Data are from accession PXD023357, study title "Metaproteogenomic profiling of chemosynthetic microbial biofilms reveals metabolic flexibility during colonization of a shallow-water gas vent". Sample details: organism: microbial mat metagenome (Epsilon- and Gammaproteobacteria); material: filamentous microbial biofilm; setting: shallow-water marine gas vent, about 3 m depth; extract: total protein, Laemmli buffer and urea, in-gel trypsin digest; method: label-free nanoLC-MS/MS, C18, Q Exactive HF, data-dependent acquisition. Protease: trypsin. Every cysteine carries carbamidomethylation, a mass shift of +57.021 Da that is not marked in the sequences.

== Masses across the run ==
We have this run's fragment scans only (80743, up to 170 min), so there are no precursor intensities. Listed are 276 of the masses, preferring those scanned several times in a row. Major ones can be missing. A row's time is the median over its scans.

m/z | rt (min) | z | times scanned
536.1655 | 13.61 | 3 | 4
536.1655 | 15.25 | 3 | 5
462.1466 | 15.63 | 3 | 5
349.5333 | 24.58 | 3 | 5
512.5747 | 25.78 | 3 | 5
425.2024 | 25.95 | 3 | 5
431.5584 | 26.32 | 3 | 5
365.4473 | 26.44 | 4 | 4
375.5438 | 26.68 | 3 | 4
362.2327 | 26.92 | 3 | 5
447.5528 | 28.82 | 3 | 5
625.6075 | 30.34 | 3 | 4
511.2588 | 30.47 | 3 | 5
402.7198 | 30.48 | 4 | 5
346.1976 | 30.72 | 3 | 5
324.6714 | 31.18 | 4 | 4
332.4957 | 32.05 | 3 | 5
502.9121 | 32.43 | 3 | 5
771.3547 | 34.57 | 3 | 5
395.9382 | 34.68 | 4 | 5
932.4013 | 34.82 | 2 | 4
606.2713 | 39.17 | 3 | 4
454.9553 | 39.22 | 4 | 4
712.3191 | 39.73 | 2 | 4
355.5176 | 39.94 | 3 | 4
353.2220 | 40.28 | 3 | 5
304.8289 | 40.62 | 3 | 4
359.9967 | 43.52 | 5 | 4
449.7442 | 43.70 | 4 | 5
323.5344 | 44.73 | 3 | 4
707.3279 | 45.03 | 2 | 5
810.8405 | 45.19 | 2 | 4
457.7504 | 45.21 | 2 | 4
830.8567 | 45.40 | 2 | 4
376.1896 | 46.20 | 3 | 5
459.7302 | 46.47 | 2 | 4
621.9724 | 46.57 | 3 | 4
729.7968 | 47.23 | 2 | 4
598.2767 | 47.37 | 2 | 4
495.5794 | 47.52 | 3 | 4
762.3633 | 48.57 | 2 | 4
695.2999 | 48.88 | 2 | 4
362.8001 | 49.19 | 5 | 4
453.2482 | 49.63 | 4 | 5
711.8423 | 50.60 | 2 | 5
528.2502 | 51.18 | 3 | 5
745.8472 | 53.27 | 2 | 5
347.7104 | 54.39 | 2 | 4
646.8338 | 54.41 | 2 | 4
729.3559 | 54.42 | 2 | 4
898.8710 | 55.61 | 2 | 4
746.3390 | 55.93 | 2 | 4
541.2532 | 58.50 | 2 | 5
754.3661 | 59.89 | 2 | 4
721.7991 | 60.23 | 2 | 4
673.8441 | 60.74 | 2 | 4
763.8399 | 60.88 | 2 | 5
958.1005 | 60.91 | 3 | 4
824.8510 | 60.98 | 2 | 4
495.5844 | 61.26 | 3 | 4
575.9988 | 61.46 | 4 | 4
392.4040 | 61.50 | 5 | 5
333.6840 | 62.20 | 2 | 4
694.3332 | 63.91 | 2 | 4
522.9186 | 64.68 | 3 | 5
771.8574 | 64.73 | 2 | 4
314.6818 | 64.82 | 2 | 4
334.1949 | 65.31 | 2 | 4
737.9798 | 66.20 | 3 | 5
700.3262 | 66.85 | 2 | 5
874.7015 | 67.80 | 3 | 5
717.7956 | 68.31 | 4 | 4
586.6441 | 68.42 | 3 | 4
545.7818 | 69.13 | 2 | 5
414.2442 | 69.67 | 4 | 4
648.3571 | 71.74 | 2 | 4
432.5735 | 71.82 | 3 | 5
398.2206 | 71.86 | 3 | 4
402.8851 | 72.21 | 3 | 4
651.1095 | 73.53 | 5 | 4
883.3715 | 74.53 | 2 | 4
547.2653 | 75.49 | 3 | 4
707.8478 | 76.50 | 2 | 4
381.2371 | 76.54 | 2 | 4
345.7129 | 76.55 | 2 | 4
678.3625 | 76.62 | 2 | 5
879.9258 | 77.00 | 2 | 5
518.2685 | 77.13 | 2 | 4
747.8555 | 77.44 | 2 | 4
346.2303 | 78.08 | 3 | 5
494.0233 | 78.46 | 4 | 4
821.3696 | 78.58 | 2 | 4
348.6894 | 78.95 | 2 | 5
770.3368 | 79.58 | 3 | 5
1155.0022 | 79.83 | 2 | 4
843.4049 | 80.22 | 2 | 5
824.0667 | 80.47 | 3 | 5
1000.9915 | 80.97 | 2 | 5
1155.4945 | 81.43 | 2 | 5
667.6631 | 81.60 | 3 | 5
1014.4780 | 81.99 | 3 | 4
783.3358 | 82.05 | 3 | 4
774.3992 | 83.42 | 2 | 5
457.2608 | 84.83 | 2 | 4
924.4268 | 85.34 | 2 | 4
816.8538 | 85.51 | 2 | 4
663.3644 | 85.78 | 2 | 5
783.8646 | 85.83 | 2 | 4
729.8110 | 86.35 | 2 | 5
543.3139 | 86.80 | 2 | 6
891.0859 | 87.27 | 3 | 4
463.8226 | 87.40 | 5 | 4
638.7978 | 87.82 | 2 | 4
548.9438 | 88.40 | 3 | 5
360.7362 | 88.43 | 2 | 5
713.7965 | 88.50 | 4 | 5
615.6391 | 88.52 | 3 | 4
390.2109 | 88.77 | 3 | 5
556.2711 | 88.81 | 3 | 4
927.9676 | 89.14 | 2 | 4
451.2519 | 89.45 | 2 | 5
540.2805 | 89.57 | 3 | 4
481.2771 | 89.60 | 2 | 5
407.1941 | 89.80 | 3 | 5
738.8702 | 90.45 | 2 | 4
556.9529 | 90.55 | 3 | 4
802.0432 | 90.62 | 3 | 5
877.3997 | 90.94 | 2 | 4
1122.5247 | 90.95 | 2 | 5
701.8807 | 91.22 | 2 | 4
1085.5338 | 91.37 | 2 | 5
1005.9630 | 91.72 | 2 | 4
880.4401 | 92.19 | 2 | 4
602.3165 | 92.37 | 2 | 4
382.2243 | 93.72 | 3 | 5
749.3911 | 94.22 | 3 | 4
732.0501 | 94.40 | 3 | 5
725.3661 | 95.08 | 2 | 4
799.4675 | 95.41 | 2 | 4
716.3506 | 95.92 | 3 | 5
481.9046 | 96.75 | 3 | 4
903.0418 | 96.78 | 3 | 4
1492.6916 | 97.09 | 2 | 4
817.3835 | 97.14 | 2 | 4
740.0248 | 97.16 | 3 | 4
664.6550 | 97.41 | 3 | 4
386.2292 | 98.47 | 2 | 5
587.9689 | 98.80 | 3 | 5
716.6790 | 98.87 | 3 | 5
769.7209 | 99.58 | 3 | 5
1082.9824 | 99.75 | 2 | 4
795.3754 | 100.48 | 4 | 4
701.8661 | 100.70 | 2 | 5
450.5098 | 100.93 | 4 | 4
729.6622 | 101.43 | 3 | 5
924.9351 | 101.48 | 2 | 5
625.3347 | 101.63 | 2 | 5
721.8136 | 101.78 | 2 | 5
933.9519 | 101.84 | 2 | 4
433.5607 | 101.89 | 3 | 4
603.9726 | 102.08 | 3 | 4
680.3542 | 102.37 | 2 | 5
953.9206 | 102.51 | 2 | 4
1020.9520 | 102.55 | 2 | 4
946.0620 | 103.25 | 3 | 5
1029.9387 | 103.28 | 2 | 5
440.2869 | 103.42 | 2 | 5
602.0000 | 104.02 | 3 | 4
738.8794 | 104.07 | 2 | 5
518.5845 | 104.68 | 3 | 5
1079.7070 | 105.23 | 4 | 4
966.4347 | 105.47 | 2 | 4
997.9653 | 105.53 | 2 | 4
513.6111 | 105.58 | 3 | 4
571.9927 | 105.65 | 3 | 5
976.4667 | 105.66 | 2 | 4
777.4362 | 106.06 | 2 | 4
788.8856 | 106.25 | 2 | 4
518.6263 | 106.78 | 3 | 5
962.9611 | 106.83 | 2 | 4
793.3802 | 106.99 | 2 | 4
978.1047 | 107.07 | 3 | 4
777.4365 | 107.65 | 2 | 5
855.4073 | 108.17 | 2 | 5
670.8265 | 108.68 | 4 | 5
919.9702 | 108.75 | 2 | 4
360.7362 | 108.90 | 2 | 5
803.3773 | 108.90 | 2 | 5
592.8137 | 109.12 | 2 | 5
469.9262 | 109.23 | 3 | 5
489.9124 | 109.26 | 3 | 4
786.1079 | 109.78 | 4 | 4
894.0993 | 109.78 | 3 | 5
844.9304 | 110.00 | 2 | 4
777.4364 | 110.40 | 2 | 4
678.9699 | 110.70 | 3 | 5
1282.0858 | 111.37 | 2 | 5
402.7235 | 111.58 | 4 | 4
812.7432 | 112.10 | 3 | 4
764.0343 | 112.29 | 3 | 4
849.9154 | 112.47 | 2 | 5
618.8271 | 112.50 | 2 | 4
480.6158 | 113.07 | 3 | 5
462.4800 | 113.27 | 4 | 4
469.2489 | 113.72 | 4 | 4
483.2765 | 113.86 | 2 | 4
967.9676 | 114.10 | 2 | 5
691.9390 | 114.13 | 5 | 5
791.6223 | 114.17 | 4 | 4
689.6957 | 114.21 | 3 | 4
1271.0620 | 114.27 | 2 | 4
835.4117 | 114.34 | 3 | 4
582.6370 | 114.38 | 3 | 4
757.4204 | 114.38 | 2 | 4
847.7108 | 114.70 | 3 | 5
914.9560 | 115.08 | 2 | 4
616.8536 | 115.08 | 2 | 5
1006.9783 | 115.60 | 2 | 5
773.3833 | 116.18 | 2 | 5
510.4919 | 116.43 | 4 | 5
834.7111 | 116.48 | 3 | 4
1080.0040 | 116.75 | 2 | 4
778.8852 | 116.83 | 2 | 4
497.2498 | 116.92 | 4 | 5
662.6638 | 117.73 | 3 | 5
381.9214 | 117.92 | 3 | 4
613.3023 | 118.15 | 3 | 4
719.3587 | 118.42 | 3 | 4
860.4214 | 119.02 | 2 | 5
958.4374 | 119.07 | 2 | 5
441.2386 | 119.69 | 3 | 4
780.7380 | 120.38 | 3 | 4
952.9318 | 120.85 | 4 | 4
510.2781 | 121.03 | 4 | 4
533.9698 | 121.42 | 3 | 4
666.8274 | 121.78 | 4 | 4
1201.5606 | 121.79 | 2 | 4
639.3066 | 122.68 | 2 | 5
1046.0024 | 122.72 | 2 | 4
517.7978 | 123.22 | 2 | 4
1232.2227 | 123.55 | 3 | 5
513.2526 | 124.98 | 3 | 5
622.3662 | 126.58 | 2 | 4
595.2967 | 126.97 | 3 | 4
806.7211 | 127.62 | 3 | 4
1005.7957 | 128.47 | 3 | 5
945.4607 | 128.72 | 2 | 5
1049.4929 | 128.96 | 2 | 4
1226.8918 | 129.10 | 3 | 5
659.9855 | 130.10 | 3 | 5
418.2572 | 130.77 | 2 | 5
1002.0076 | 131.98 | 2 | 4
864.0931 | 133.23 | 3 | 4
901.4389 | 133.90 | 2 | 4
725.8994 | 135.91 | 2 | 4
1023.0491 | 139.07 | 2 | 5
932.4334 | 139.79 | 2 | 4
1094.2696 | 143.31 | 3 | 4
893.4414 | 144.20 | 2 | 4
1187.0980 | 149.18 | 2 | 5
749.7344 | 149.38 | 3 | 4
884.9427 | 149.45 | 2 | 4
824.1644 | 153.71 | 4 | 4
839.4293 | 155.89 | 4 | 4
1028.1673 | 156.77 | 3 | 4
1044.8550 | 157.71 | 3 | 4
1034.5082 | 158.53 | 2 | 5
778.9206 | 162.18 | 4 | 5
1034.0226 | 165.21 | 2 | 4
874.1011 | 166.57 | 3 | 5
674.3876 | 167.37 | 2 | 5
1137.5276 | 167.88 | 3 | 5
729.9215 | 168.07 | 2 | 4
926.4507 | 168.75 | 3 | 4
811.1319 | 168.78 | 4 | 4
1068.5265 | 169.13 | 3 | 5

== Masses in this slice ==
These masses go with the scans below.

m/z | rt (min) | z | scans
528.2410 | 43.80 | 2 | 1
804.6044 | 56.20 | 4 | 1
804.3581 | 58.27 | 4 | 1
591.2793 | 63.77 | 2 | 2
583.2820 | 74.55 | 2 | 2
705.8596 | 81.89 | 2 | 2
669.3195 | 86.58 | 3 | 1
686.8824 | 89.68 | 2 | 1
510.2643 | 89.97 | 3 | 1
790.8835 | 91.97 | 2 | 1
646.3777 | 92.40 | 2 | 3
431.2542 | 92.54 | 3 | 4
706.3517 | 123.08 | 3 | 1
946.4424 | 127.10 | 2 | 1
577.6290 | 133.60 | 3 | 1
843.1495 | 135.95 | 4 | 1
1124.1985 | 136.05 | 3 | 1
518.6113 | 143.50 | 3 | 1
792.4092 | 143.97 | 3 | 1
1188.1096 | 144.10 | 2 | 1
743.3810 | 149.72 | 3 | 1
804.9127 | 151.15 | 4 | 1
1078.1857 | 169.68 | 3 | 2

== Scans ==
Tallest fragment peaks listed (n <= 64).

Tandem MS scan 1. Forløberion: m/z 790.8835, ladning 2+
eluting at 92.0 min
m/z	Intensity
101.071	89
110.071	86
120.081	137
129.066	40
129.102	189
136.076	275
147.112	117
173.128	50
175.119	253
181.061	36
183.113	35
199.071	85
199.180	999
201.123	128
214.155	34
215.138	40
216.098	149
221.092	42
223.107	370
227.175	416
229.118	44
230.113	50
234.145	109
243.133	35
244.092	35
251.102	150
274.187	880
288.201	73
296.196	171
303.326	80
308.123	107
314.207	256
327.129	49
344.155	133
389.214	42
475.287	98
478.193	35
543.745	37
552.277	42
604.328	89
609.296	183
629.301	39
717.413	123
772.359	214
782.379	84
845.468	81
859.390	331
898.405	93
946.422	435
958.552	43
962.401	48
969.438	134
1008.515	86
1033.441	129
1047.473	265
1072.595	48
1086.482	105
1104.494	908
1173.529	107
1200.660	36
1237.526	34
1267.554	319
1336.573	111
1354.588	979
Assignments: a(2) 199.180; y(12) 1354.588; y(10) 1104.494; y(2) 274.187; y(8) 946.422; b(2) 227.175; int(SY-CO) 223.107; y(7) 859.390; y(11) 1267.554; imm Y 136.076; y(9) 1047.473; b(3) 314.207; y(1) 175.119; y(6) 772.359; y(5) 609.296; b(3)-H2O 296.196; int(SY) 251.102; int(IS) 201.123; y(12)-H2O 1336.573; int(SYG) 308.123; y(10)-H2O 1086.482; int(IS-CO) 173.128; int(YG) 221.092; y(4) 552.277; y(3) 389.214; y(10)-H2O++ 543.745; int(IS-H2O) 183.113
Leading candidate: IISYGTSSYGYDVR
Reliability: secure, 99%
Competing matches: none found

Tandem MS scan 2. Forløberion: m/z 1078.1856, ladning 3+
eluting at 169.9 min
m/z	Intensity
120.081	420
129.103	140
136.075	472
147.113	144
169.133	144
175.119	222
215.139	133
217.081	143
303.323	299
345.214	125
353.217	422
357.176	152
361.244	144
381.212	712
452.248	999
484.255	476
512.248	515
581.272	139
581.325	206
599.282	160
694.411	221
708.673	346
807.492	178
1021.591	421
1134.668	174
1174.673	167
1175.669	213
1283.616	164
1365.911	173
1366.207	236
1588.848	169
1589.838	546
Assignments: -
Leading candidate: no peptide assigned

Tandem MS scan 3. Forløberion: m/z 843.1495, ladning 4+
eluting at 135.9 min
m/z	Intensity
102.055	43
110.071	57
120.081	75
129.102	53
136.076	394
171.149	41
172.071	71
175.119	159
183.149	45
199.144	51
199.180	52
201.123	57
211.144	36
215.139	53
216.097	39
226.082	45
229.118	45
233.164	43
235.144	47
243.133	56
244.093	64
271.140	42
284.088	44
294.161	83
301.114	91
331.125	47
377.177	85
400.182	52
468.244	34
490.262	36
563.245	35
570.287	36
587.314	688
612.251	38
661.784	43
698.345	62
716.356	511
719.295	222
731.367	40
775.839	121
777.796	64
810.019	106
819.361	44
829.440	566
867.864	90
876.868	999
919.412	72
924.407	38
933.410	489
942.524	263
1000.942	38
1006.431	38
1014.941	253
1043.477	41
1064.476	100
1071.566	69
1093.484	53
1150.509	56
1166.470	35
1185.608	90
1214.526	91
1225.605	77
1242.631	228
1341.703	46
Assignments: b(16)++ 876.868; y(5) 587.314; y(7) 829.440; y(6) 716.356; b(17)++ 933.410; imm Y 136.076; y(8) 942.524; b(18)++ 1014.941; y(11) 1242.631; y(1) 175.119; b(14)++ 775.839; b(22)+++ 810.019; b(19)++ 1064.476; int(GNE) 301.114; b(22)++ 1214.526; y(10) 1185.608; b(16)-H2O++ 867.864; y(3) 377.177; y(5)++ 294.161; y(11)-NH3 1225.605; int(GN) 172.071; y(9) 1071.566; int(NE) 244.093; y(6)-H2O 698.345; int(LS) 201.123; imm H 110.071; int(EL) 243.133; int(EL-CO) 215.139; int(VGNE) 400.182; y(12) 1341.703; int(NE-H2O) 226.082; int(DI) 229.118; int(PL-CO) 183.149; b(15)++ 819.361; imm E 102.055; int(VGN) 271.140; int(NE-CO) 216.097; b(17)-H2O++ 924.407; y(4) 490.262; y(5)-NH3 570.287; int(PL) 211.144
Leading candidate: VIMHDCGTHEGVDVSDIYVGNELIEPLSDR
Reliability: secure, 99%
Competing matches: none found

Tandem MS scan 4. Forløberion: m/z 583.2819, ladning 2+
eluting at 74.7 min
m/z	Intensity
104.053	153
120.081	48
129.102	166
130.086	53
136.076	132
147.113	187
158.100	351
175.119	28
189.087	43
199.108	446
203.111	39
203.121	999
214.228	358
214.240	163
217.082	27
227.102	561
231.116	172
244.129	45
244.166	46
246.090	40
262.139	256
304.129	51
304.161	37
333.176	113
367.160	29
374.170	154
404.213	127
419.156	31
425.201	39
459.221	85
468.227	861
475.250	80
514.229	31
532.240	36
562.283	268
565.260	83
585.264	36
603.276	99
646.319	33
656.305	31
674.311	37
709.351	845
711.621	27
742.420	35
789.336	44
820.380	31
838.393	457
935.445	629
Assignments: a(2) 203.121; y(9)++ 468.227; y(7) 709.351; y(9) 935.445; int(PE) 227.102; y(8) 838.393; int(PE-CO) 199.108; y(6) 562.283; y(2) 262.139; y(1) 147.113; b(2) 231.116; y(1)-H2O 129.102; int(PEF) 374.170; imm M 104.053; y(4) 404.213; y(3) 333.176; int(PEFSAA) 603.276; y(9)-H2O++ 459.221; y(5) 475.250; y(1)-NH3 130.086; imm F 120.081; y(2)-H2O 244.129; int(PEFSA) 532.240; y(8)-H2O 820.380
Leading candidate: MVPEFSAAADK
Reliability: secure, 99%
Competing matches: none found

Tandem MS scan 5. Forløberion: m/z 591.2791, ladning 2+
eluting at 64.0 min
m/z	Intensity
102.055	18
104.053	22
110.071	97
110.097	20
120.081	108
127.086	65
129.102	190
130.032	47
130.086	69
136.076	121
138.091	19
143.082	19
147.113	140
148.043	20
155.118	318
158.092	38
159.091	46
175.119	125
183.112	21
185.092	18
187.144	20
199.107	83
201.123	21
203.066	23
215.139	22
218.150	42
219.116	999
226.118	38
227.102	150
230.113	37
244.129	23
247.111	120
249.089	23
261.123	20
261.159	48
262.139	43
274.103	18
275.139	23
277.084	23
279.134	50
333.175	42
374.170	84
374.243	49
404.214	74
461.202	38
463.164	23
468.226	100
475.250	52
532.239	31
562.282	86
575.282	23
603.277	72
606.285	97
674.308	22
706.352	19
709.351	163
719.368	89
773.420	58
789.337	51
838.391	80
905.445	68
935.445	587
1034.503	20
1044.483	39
Compared with scan 4, the neutral mass is about 15.99 Da heavier. Recurring here: that scan's y(3), y(4), y(5), y(6), y(7), y(8), y(9) and y(9)++. Moved by the same mass: scan 4's b(2) to 247.111.
Assignments: a(2) 219.116; y(9) 935.445; y(1)-H2O 129.102; y(7) 709.351; int(PE) 227.102; y(1) 147.113; b(2) 247.111; imm F 120.081; y(9)++ 468.226; y(6) 562.282; int(PEF) 374.170; int(PE-CO) 199.107; y(8) 838.391; y(4) 404.214; int(PEFSAA) 603.277; y(1)-NH3 130.086; y(5) 475.250; y(2) 262.139; y(3) 333.175; int(PEFS) 461.202; int(SAA) 230.113; int(PEFSA) 532.239; y(2)-H2O 244.129; imm M 104.053; b(2)-CH4SO 183.112; y(10) 1034.503; int(AA) 143.082; imm E 102.055
Leading candidate: M(+15.99)VPEFSAAADK
Reliability: secure, 99%
Competing matches: none found

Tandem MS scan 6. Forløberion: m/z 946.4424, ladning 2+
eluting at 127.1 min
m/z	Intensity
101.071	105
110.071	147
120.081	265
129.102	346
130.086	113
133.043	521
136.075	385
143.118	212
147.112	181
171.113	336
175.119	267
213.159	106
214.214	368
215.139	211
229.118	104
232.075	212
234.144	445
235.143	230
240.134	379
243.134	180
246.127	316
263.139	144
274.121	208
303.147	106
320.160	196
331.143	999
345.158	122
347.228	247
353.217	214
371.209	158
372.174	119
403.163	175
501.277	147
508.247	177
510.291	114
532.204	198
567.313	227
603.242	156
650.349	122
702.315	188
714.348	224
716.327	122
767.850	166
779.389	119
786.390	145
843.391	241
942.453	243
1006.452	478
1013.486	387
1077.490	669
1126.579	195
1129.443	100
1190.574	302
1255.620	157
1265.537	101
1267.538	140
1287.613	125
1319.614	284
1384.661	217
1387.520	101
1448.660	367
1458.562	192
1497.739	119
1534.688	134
Assignments: b(3) 331.143; y(9) 1077.490; imm C(cam) 133.043; y(8) 1006.452; y(2) 234.144; y(9)-CH4SO 1013.486; imm Y 136.075; y(12) 1448.660; y(1)-H2O 129.102; b(2) 171.113; int(CI-CO) 246.127; y(10) 1190.574; y(11) 1319.614; y(3) 347.228; y(8)-CH4SO 942.453; y(7) 843.391; y(5) 567.313; y(6) 714.348; y(12)-CH4SO 1384.661; a(2) 143.118; int(AC) 232.075; int(IE-CO) 215.139; int(CI) 274.121; int(CIEE) 532.204; y(10)-CH4SO 1126.579; b(6) 702.315; y(1) 147.112; int(IE) 243.134; int(CIE) 403.163; y(11)-CH4SO 1255.620; int(ACI) 345.158; y(12)-NH3++ 716.327; y(6)-CH4SO 650.349; y(13)-CH4SO 1497.739; y(7)-CH4SO 779.389; int(IEE) 372.174; y(4) 510.291; y(1)-NH3 130.086; a(3) 303.147
Leading candidate: VACIEEIAYEM(+15.99)GYISK
Reliability: uncertain, 50%
Competing matches: VACLEEIAYEM(+15.99)GYISK (uncertain, 50%)

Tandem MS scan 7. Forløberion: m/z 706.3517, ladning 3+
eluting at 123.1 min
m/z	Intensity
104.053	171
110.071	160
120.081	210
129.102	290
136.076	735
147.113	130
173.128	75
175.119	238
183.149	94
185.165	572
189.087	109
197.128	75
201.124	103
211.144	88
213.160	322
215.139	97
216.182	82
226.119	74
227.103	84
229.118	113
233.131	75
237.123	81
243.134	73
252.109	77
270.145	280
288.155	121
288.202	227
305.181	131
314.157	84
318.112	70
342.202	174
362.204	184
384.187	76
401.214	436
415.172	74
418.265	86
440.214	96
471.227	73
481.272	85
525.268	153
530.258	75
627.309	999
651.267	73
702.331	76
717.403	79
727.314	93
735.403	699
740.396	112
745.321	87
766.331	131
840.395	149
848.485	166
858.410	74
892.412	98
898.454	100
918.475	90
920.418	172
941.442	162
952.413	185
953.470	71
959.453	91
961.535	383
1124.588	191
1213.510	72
Assignments: imm Y 136.076; y(7) 735.403; y(1)-H2O 129.102; y(4) 362.204; imm M 104.053; y(8) 848.485; b(8)-H2O 941.442; imm H 110.071; y(5) 525.268; b(7)-H2O 840.395; y(1) 147.113; b(6)-H2O 727.314; b(8) 959.453; b(6) 745.321; b(2) 252.109; b(3) 415.172; b(7) 858.410; b(8)-H2O++ 471.227
Leading candidate: NHYQTTLTYM(+15.99)IPLYTGGK
Reliability: secure, 98%
Competing matches: none found

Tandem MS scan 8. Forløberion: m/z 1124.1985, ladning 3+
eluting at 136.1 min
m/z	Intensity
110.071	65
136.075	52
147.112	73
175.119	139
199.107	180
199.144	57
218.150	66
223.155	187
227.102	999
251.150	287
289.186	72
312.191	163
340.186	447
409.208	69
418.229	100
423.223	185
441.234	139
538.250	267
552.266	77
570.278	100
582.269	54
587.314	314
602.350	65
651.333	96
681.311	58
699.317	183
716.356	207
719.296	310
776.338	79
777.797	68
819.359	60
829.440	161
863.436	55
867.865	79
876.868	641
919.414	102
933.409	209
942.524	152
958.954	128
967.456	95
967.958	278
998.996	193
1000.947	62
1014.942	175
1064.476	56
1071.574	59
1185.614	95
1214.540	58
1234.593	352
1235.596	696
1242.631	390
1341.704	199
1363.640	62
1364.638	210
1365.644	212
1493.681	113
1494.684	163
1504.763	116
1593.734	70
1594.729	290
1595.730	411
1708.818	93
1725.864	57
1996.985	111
Assignments: b(16)++ 876.868; int(IEP) 340.186; y(11) 1242.631; y(5) 587.314; b(17)++ 933.409; y(6) 716.356; y(12) 1341.704; b(18)++ 1014.942; y(7) 829.440; y(8) 942.524; y(1) 175.119; y(13) 1504.763; y(10) 1185.614; b(16)-H2O++ 867.865; imm H 110.071; b(15)++ 819.359; y(9) 1071.574; b(22)++ 1214.540; b(19)++ 1064.476; imm Y 136.075
Leading candidate: VIMHDCGTHEGVDVSDIYVGNELIEPLSDR picked at isotope +1
Reliability: probable, 90%
Competing matches: none found

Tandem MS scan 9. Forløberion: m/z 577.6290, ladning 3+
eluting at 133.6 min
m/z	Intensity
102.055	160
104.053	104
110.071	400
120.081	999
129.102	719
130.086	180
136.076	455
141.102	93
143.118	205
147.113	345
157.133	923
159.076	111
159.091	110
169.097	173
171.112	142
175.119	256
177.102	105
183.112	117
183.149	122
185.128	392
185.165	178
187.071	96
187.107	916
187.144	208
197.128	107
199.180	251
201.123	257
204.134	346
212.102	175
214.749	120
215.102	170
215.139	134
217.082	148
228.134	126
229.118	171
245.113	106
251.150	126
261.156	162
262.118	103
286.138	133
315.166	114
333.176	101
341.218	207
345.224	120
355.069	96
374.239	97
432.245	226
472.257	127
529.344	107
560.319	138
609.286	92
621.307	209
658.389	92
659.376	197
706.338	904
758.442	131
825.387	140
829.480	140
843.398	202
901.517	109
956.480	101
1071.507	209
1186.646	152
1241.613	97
Assignments: imm F 120.081; a(2) 157.133; y(2)-NH3 187.107; y(6) 706.338; y(1)-H2O 129.102; imm H 110.071; b(2) 185.128; y(2) 204.134; y(1) 147.113; int(ID-CO) 201.123; y(9) 1071.507; y(11)++ 621.307; int(LT-CO) 187.144; int(GI-CO) 143.118; y(7) 843.398; y(1)-NH3 130.086; int(ID) 229.118; imm E 102.055; int(GI) 171.112; y(7)-H2O 825.387; int(LT) 215.139; int(GID) 286.138; b(5)-H2O 472.257; int(IH) 251.150; y(3)-H2O 315.166; int(TG) 159.076; int(LT-H2O) 197.128; int(GFG) 262.118; y(8) 956.480; y(3) 333.176; y(11) 1241.613; int(EG) 187.071; y(5) 609.286
Leading candidate: ALTGFGIDIHPFEEGK
Reliability: secure, 99%
Competing matches: none found

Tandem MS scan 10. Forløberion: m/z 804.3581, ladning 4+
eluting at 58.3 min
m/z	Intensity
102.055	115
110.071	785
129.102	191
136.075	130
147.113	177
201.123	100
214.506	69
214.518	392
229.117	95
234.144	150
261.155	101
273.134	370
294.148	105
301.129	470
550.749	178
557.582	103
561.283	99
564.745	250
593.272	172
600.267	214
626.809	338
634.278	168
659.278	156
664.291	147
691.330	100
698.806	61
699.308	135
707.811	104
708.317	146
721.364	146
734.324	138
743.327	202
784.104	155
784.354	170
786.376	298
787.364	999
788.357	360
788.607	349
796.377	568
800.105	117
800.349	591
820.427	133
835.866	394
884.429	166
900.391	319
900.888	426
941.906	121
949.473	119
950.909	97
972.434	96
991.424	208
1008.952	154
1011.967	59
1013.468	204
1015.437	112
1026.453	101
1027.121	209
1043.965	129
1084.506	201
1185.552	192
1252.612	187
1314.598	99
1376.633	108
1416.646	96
Assignments: imm H 110.071; b(16)++ 800.349; b(2) 301.129; a(2) 273.134; b(10)++ 564.745; b(11)++ 600.267; b(9) 991.424; b(15)++ 743.327; y(1)-H2O 129.102; y(1) 147.113; b(6) 659.278; b(13)++ 664.291; b(14)++ isotope 708.317; b(15)-H2O++ 734.324; imm Y 136.075; y(20)++ 1043.965; precursor-NH3++++ 800.105; imm E 102.055; b(14)++ 707.811; y(29)+++ 1026.453; b(14)-H2O++ 698.806
Leading candidate: HYDSGVQFGHAGASANSETETAEYKNNAMK
Reliability: probable, 90%
Competing matches: none found

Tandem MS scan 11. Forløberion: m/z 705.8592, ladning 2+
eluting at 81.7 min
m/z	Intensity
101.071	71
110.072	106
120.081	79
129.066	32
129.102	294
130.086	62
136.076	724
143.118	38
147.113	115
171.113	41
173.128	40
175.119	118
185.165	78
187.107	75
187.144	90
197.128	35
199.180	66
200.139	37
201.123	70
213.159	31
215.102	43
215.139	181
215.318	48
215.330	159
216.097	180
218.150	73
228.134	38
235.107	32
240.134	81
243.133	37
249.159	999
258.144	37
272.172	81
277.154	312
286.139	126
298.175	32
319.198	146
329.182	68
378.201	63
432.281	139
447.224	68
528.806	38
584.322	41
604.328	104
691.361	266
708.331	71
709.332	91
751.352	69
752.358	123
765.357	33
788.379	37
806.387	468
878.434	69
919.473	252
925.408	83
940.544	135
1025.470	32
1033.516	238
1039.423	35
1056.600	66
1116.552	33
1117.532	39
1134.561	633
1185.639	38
Assignments: a(2) 249.159; imm Y 136.076; y(11) 1134.561; y(8) 806.387; b(2) 277.154; y(1)-H2O 129.102; y(7) 691.361; y(9) 919.473; y(10) 1033.516; int(IT) 215.139; int(TN) 216.097; y(3) 319.198; y(4) 432.281; int(GDI) 286.139; y(1) 147.113; y(6) 604.328; int(IT-CO) 187.144; y(2) 218.150; y(2)-NH3 201.123; int(ITN) 329.182; b(3) 378.201; y(1)-NH3 130.086; y(11)-NH3 1117.532; int(NL) 228.134; y(2)-H2O 200.139; y(8)-H2O 788.379; int(IT-H2O) 197.128; y(11)-H2O 1116.552
Leading candidate: YITNLDSGDITAK
Reliability: secure, 99%
Competing matches: none found

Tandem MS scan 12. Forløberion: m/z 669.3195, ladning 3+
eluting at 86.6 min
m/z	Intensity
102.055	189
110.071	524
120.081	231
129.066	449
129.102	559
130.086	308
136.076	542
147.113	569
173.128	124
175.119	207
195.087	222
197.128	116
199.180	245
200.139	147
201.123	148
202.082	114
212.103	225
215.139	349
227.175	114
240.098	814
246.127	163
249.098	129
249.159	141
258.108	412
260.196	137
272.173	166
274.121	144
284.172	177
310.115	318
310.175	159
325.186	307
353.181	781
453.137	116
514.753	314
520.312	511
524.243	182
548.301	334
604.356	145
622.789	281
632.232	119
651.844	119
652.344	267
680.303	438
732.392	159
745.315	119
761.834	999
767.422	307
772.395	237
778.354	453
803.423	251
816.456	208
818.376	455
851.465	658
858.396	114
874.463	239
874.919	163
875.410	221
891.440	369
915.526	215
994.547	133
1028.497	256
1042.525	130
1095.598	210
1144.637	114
Assignments: y(13)++ 761.834; b(2)-H2O 240.098; b(3)-H2O 353.181; y(1) 147.113; y(1)-H2O 129.102; imm Y 136.076; imm H 110.071; y(14)++ 818.376; y(7) 778.354; y(12)++ 680.303; b(2) 258.108; y(8) 891.440; y(5) 548.301; y(9)++ 514.753; y(1)-NH3 130.086; y(11)++ 622.789; y(9) 1028.497; int(LL-CO) 199.180; a(1) 102.055; y(15)++ 874.919; int(SI) 201.123; y(2) 260.196; int(SI-CO) 173.128; int(NS) 202.082; int(LL) 227.175
Leading candidate: EQLLYDSEHIDDNSSIK
Reliability: secure, 99%
Competing matches: none found

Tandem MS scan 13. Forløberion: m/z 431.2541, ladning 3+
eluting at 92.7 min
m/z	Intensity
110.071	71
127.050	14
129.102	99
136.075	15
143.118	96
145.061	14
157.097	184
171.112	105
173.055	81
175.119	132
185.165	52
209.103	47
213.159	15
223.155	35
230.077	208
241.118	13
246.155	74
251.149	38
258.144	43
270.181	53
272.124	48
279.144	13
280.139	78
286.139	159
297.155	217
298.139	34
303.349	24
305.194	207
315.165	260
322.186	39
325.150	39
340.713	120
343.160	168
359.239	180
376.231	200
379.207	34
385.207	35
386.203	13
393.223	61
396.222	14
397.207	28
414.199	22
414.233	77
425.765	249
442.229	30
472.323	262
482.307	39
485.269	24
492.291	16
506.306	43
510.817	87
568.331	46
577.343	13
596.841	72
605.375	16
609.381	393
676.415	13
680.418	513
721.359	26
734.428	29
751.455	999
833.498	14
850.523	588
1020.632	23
Assignments: y(7) 751.455; y(8) 850.523; y(6) 680.418; y(5) 609.381; y(4) 472.323; y(8)++ 425.765; int(GDG) 230.077; y(5)++ 305.194; y(7)++ 376.231; b(2) 157.097; y(3) 359.239; int(GDGL) 343.160; int(DGL) 286.139; y(1) 175.119; y(6)++ 340.713; int(GL) 171.112; a(2) 129.102; int(GL-CO) 143.118; y(10)++ 510.817; int(GD) 173.055; int(AAH) 280.139; a(5) 414.233; y(2) 246.155; y(12)++ 596.841; imm H 110.071; int(AAHI) 393.223; int(GLV) 270.181; int(LV-CO) 185.165; b(3) 272.124; int(AH) 209.103; y(11)++ 568.331; int(AHI) 322.186; y(9)++ 482.307; int(HI) 251.149; int(DGLV) 385.207; int(HI-CO) 223.155; int(VAAH) 379.207; b(5) 442.229; y(7)-NH3 734.428; y(10) 1020.632; int(LV) 213.159; y(8)-NH3 833.498; int(GD-CO) 145.061
Leading candidate: VGDGLVAAHIIAR
Reliability: favoured, 75%
Competing matches: VGDGIVAAHIIAR (outside chance, 25%)

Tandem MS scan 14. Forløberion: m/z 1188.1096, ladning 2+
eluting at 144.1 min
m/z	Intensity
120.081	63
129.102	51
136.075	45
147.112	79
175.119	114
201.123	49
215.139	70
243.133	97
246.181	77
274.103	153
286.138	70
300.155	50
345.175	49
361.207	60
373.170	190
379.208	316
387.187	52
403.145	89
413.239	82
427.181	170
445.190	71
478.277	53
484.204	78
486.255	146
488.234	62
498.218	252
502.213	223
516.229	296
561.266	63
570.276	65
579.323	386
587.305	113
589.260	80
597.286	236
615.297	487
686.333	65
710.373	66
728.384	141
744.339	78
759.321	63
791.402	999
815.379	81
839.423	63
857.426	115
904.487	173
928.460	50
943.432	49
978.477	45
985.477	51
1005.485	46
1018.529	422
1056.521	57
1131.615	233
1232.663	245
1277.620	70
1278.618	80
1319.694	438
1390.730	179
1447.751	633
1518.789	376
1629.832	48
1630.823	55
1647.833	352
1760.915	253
Assignments: y(7) 791.402; y(14) 1447.751; b(6) 615.297; y(12) 1319.694; y(9) 1018.529; y(5) 579.323; y(15) 1518.789; y(16) 1647.833; y(3) 379.208; b(5) 516.229; y(17) 1760.915; b(5)-H2O 498.218; y(11) 1232.663; b(6)-H2O 597.286; y(10) 1131.615; int(SDAV) 373.170; y(13) 1390.730; y(8) 904.487; b(4)-H2O 427.181; int(SDA) 274.103; b(7) 728.384; b(8) 857.426; y(1) 175.119; a(6) 587.305; b(2) 243.133; int(AVIE) 413.239; b(4) 445.190; a(2) 215.139; int(DAV) 286.138; b(7)-H2O 710.373; imm F 120.081; a(5) 488.234; b(11) 1056.521; y(16)-H2O isotope 1630.823; y(4) 478.277; int(ISDA) 387.187; b(10) 985.477; b(9) 928.460; int(IS) 201.123; y(16)-H2O 1629.832
Leading candidate: EISDAVIEAGASTINLPDTVGFR
Reliability: secure, 99%
Competing matches: none found

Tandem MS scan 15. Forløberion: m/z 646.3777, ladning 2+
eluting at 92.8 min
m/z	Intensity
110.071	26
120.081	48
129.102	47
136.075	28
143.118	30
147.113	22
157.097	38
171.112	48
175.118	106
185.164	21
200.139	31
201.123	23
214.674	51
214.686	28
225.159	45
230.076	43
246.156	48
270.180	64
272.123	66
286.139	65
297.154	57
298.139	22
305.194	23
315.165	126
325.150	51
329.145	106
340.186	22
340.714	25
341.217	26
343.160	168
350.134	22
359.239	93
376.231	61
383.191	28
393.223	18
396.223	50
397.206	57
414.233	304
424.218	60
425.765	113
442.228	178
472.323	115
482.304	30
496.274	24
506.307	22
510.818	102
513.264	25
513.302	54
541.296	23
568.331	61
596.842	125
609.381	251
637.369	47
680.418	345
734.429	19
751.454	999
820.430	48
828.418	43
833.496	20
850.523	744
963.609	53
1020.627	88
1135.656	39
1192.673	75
Assignments: y(7) 751.454; y(8) 850.523; y(6) 680.418; a(5) 414.233; y(5) 609.381; b(5) 442.228; int(GDGL) 343.160; y(12)++ 596.842; y(4) 472.323; y(8)++ 425.765; y(1) 175.118; b(4) 329.145; y(10)++ 510.818; y(3) 359.239; y(10) 1020.627; y(12) 1192.673; b(3) 272.123; int(DGL) 286.139; int(GLV) 270.180; y(11)++ 568.331; y(7)++ 376.231; b(5)-H2O 424.218; a(6) 513.302; y(9) 963.609; y(2) 246.156; int(GL) 171.112; b(9) 820.430; precursor-H2O++ 637.369; a(2) 129.102; int(GDG) 230.076; y(11) 1135.656; b(2) 157.097; int(GL-CO) 143.118; y(9)++ 482.304; int(GLVA) 341.217; imm H 110.071; y(6)++ 340.714; b(6) 541.296; y(8)-NH3 833.496; y(7)-NH3 734.429; int(AAHI) 393.223
Leading candidate: VGDGLVAAHIIAR
Reliability: favoured, 75%
Competing matches: VGDGIVAAHIIAR (outside chance, 25%)

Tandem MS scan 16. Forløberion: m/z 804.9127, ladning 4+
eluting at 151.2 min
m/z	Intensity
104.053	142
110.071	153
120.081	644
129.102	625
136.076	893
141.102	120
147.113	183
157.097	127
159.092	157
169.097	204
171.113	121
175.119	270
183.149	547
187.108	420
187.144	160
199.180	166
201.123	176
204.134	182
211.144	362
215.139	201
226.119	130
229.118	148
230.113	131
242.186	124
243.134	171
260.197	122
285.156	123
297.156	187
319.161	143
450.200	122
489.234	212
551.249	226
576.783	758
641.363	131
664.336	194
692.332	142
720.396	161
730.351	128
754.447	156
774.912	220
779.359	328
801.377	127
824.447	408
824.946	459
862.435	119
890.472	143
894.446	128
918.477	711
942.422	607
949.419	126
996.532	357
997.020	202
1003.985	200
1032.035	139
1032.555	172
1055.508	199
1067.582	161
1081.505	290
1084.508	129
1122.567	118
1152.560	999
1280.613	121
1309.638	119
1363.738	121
Assignments: y(10) 1152.560; imm Y 136.076; y(10)++ 576.783; b(18)++ 918.477; imm F 120.081; y(1)-H2O 129.102; y(8) 942.422; int(IP-CO) 183.149; b(16)++ isotope 824.946; y(2)-NH3 187.108; b(16)++ 824.447; int(IP) 211.144; b(20)++ 996.532; y(7) 779.359; y(5) 551.249; b(15)++ 774.912; int(PLYD) 489.234; int(AP) 169.097; int(LT) 215.139; y(9) 1055.508; y(6) 664.336; y(1) 147.113; y(2) 204.134; int(DI-CO) 201.123; int(LT-CO) 187.144; b(7) 754.447; imm H 110.071; int(DI) 229.118; y(3) 319.161; imm M 104.053; b(21)++ 1032.035; b(6) 641.363; int(GAP) 226.119; int(GV) 157.097; b(2) 242.186; int(NAV) 285.156; y(4) 450.200; y(12) 1280.613; int(AV) 171.113; int(AP-CO) 141.102
Leading candidate: LKNAVDIPGFDHALGVMGVGAPLYDLTMDGK picked at isotope +2
Reliability: secure, 99%
Competing matches: none found

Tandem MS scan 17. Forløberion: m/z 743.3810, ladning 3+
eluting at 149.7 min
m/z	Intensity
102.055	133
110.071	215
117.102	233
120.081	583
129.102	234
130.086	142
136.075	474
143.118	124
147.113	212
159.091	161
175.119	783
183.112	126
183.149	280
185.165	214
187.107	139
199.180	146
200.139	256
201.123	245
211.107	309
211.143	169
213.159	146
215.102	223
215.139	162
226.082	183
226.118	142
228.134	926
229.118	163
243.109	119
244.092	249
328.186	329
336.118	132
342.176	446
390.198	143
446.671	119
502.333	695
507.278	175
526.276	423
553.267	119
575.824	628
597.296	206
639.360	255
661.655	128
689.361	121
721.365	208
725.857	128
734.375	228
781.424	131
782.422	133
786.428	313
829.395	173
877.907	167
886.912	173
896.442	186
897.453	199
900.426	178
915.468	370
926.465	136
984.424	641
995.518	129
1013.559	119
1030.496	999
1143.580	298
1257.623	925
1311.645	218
Assignments: b(3) 328.186; y(1)-H2O 129.102; b(2) 215.102; imm H 110.071; y(1) 147.113; y(15)++ 900.426; imm W 159.091; y(3) 390.198; y(1)-NH3 130.086; a(2) 187.107; imm E 102.055; y(5) 689.361
Leading candidate: VDLVIEGIHCAACVWLNEK picked at isotope +2
Reliability: uncertain, 50%
Competing matches: other (uncertain, 50%)

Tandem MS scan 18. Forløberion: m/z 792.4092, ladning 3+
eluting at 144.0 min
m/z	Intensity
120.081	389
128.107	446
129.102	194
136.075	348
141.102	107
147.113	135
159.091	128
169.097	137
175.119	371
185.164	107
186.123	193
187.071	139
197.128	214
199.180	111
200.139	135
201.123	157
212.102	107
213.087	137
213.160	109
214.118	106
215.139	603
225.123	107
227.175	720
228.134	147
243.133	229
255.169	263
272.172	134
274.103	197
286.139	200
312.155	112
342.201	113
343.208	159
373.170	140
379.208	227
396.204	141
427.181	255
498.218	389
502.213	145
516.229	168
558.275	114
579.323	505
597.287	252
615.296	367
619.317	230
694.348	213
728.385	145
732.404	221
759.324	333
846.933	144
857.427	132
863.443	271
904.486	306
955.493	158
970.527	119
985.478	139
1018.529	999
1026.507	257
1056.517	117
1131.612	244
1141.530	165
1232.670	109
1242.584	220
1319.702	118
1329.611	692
The same neutral mass as scan 14, at another charge and at about the same time. Shared peaks include scan 14's y(1), y(3), y(5), y(8), y(9), y(10), y(11) and y(12).
Assignments: y(9) 1018.529; a(2) 215.139; y(5) 579.323; imm F 120.081; b(5)-H2O 498.218; y(1) 175.119; b(6) 615.296; y(8) 904.486; b(4)-H2O 427.181; b(6)-H2O 597.287; y(10) 1131.612; b(2) 243.133; y(3) 379.208; y(6) 694.348; int(DAV) 286.139; int(SDA) 274.103; b(5) 516.229; int(IS) 201.123; int(IN) 228.134; b(7) 728.385; y(7)++ 396.204; int(SDAV) 373.170; int(DA) 187.071; b(10) 985.478; int(PD) 213.087; int(IN-CO) 200.139; b(8) 857.427; y(12) 1319.702; b(11) 1056.517; int(VIE) 342.201; b(3)-H2O 312.155; y(11) 1232.670; int(VI) 213.160; int(VI-CO) 185.164; b(2)-H2O 225.123
Leading candidate: EISDAVIEAGASTINLPDTVGFR
Reliability: secure, 99%
Competing matches: none found

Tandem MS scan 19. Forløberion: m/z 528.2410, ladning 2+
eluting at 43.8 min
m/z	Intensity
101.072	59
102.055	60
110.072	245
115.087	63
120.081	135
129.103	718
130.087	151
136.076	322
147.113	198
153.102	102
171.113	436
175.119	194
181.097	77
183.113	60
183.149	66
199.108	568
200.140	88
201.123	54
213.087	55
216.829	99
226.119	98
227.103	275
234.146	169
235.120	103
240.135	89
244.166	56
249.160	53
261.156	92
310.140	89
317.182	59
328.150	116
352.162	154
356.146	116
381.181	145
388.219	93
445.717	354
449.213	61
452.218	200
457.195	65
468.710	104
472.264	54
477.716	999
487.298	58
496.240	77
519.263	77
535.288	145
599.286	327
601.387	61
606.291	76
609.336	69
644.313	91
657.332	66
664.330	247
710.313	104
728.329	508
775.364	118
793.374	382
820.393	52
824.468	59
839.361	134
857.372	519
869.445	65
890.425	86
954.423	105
Assignments: y(8)++ 477.716; y(1)-H2O 129.103; b(2) 199.108; y(7) 857.372; y(6) 728.329; a(2) 171.113; y(5) 599.286; imm Y 136.076; int(PE) 227.103; y(1) 147.113; y(2) 234.146; y(1)-NH3 130.087; y(7)-H2O 839.361; int(PEE) 356.146; b(3) 328.150; y(8) 954.423; y(8)-H2O++ 468.710; y(6)-H2O 710.313; b(3)-H2O 310.140; b(2)-H2O 181.097; b(4) 457.195; imm E 102.055
Leading candidate: TPEEYAMSK
Reliability: probable, 90%
Competing matches: none found

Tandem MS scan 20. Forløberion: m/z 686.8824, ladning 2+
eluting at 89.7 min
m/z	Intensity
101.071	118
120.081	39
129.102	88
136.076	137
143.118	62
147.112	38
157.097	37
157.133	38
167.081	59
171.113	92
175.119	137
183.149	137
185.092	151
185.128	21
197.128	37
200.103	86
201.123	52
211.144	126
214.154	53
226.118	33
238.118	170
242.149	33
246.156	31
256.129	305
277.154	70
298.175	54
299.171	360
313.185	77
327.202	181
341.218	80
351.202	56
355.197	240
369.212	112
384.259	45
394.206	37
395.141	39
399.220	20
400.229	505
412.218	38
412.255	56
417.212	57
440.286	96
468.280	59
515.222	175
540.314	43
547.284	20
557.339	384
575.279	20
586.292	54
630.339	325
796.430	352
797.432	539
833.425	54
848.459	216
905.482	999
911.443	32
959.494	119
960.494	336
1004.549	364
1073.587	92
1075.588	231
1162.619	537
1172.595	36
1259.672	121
Assignments: y(8) 905.482; y(11) 1162.619; y(5) 557.339; y(9) 1004.549; y(12)++ 630.339; int(PSA) 256.129; int(PSAV) 355.197; y(10) 1075.588; y(7) 848.459; int(PSA-H2O) 238.118; int(PS) 185.092; a(2) 183.149; y(1) 175.119; imm Y 136.076; b(2) 211.144; y(12) 1259.672; imm Q 101.071; b(4) 369.212; a(5) 440.286; int(AV) 171.113; int(VG-CO) 129.102; a(4) 341.218; int(AV-CO) 143.118; b(5) 468.280; int(PS-H2O) 167.081; b(4)-H2O 351.202; b(3) 298.175; y(5)-NH3 540.314; int(LA-CO) 157.133; int(PSAVG) 412.218; int(VG) 157.097; int(QP) 226.118; y(2) 246.156; int(LA) 185.128; int(PSAVGY) 575.279
Leading candidate: IPSAVGYQPTLAR
Reliability: secure, 99%
Competing matches: none found

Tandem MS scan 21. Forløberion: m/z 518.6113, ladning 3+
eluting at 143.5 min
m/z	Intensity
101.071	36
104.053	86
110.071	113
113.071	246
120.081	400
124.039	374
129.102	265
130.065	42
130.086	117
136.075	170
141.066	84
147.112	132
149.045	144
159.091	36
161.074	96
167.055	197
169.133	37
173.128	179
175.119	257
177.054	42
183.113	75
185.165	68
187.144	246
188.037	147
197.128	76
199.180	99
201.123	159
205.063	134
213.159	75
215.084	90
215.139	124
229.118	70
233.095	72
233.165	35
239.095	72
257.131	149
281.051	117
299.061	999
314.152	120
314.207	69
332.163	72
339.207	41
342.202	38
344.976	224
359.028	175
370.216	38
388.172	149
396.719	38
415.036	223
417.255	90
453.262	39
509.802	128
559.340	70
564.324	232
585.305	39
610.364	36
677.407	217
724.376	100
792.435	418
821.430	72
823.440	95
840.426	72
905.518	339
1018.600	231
Assignments: y(6) 792.435; imm F 120.081; y(7) 905.518; y(1) 175.119; y(4) 564.324; y(8) 1018.600; y(5) 677.407; b(2) 205.063; y(8)++ 509.802; int(MTV-H2O) 314.152; y(3) 417.255; imm M 104.053; b(2)-CH4SO 141.066; int(MTV) 332.163; y(9)++ 559.340; int(TVL) 314.207; y(5)++ 339.207; y(7)++ 453.262; b(6)-CH4SO 585.305; int(LLD) 342.202; y(6)++ 396.719
Leading candidate: GM(+15.99)MTVLLDIFNKR
Reliability: secure, 98%
Competing matches: none found

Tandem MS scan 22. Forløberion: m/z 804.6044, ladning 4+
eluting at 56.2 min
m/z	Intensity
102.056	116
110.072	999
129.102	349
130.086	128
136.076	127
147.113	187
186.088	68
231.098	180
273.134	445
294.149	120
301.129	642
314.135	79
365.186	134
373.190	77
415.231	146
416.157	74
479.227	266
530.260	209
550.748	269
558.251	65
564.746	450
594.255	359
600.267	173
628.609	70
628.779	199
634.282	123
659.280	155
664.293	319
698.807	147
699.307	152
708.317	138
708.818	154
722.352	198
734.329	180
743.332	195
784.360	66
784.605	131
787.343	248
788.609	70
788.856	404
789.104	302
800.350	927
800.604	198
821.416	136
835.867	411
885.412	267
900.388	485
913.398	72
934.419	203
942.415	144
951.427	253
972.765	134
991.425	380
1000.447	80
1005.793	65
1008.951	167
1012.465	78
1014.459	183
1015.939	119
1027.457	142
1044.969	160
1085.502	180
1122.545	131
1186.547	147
Assignments: imm H 110.072; b(16)++ 800.350; b(2) 301.129; b(10)++ 564.746; a(2) 273.134; b(9) 991.425; y(1)-H2O 129.102; b(13)++ 664.293; b(7) 787.343; b(8) 934.419; b(12)++ 628.779; b(15)++ 743.332; y(1) 147.113; b(15)-H2O++ 734.329; int(ET) 231.098; b(11)++ 600.267; y(19)++ 1008.951; b(6) 659.280; b(14)-NH3++ 699.307; b(14)-H2O++ 698.807; y(1)-NH3 130.086; imm Y 136.076; imm E 102.056; y(19)-NH3++ 1000.447; b(3) 416.157; int(AN) 186.088
Leading candidate: HYDSGVQFGHAGASANSETETAEYKN(+0.98)NAMK
Reliability: uncertain, 40%
Competing matches: HYDSGVQFGHAGASANSETETAEYKNN(+0.98)AMK (outside chance, 35%); other (outside chance, 25%)

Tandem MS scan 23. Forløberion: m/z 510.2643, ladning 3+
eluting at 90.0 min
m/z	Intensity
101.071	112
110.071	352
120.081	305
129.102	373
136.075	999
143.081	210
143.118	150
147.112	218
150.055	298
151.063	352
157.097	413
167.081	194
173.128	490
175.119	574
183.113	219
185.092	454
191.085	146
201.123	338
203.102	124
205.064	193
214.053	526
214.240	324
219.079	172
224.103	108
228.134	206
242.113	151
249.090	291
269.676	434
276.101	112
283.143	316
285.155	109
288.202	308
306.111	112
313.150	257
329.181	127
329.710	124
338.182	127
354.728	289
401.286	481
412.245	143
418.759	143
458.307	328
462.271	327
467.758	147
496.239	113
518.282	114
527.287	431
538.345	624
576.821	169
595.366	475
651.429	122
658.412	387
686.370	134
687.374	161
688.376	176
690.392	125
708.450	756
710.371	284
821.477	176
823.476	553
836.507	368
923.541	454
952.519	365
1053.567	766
Assignments: y(9) 1053.567; y(6) 708.450; y(4) 538.345; y(1) 175.119; y(7) 823.476; y(3) 401.286; b(2)-CH4SO 185.092; y(4)++ 269.676; y(9)++ 527.287; y(8) 952.519; imm H 110.071; y(2) 288.202; b(2) 249.090; y(6)++ 354.728; b(4)-CH4SO 313.150; int(GAV) 228.134; y(10)++ 576.821; b(3)-CH4SO 242.113; y(8)-H2O++ 467.758; y(7)++ 412.245; int(GAVT) 329.181; y(5) 651.429; y(9)-H2O++ 518.282; int(M(+15.99)GA) 276.101; b(3) 306.111
Leading candidate: TM(+15.99)GAVTEDGLHLIR
Reliability: secure, 99%
Competing matches: none found

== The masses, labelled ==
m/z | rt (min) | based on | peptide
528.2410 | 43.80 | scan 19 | TPEEYAMSK
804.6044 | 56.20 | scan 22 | HYDSGVQFGHAGASANSETETAEYKN(+0.98)NAMK (only a guess)
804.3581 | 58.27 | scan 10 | HYDSGVQFGHAGASANSETETAEYKNNAMK
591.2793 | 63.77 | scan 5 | M(+15.99)VPEFSAAADK
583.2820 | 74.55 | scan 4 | MVPEFSAAADK
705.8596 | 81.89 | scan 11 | YITNLDSGDITAK
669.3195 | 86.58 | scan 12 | EQLLYDSEHIDDNSSIK
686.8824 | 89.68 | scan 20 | IPSAVGYQPTLAR
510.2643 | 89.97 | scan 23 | TM(+15.99)GAVTEDGLHLIR
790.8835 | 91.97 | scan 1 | IISYGTSSYGYDVR
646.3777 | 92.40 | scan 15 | VGDGLVAAHIIAR (I or L uncertain)
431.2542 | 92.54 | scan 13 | VGDGLVAAHIIAR (I or L uncertain)
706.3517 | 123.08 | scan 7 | NHYQTTLTYM(+15.99)IPLYTGGK
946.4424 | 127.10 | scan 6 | VACIEEIAYEM(+15.99)GYISK (I or L uncertain)
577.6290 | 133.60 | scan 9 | ALTGFGIDIHPFEEGK
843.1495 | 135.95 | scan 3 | VIMHDCGTHEGVDVSDIYVGNELIEPLSDR
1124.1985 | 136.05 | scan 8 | VIMHDCGTHEGVDVSDIYVGNELIEPLSDR picked at isotope +1
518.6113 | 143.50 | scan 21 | GM(+15.99)MTVLLDIFNKR
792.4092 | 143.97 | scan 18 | EISDAVIEAGASTINLPDTVGFR
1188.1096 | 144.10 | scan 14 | EISDAVIEAGASTINLPDTVGFR
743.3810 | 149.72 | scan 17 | VDLVIEGIHCAACVWLNEK picked at isotope +2 (uncertain)
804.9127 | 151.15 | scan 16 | LKNAVDIPGFDHALGVMGVGAPLYDLTMDGK picked at isotope +2
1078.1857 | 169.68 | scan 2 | unknown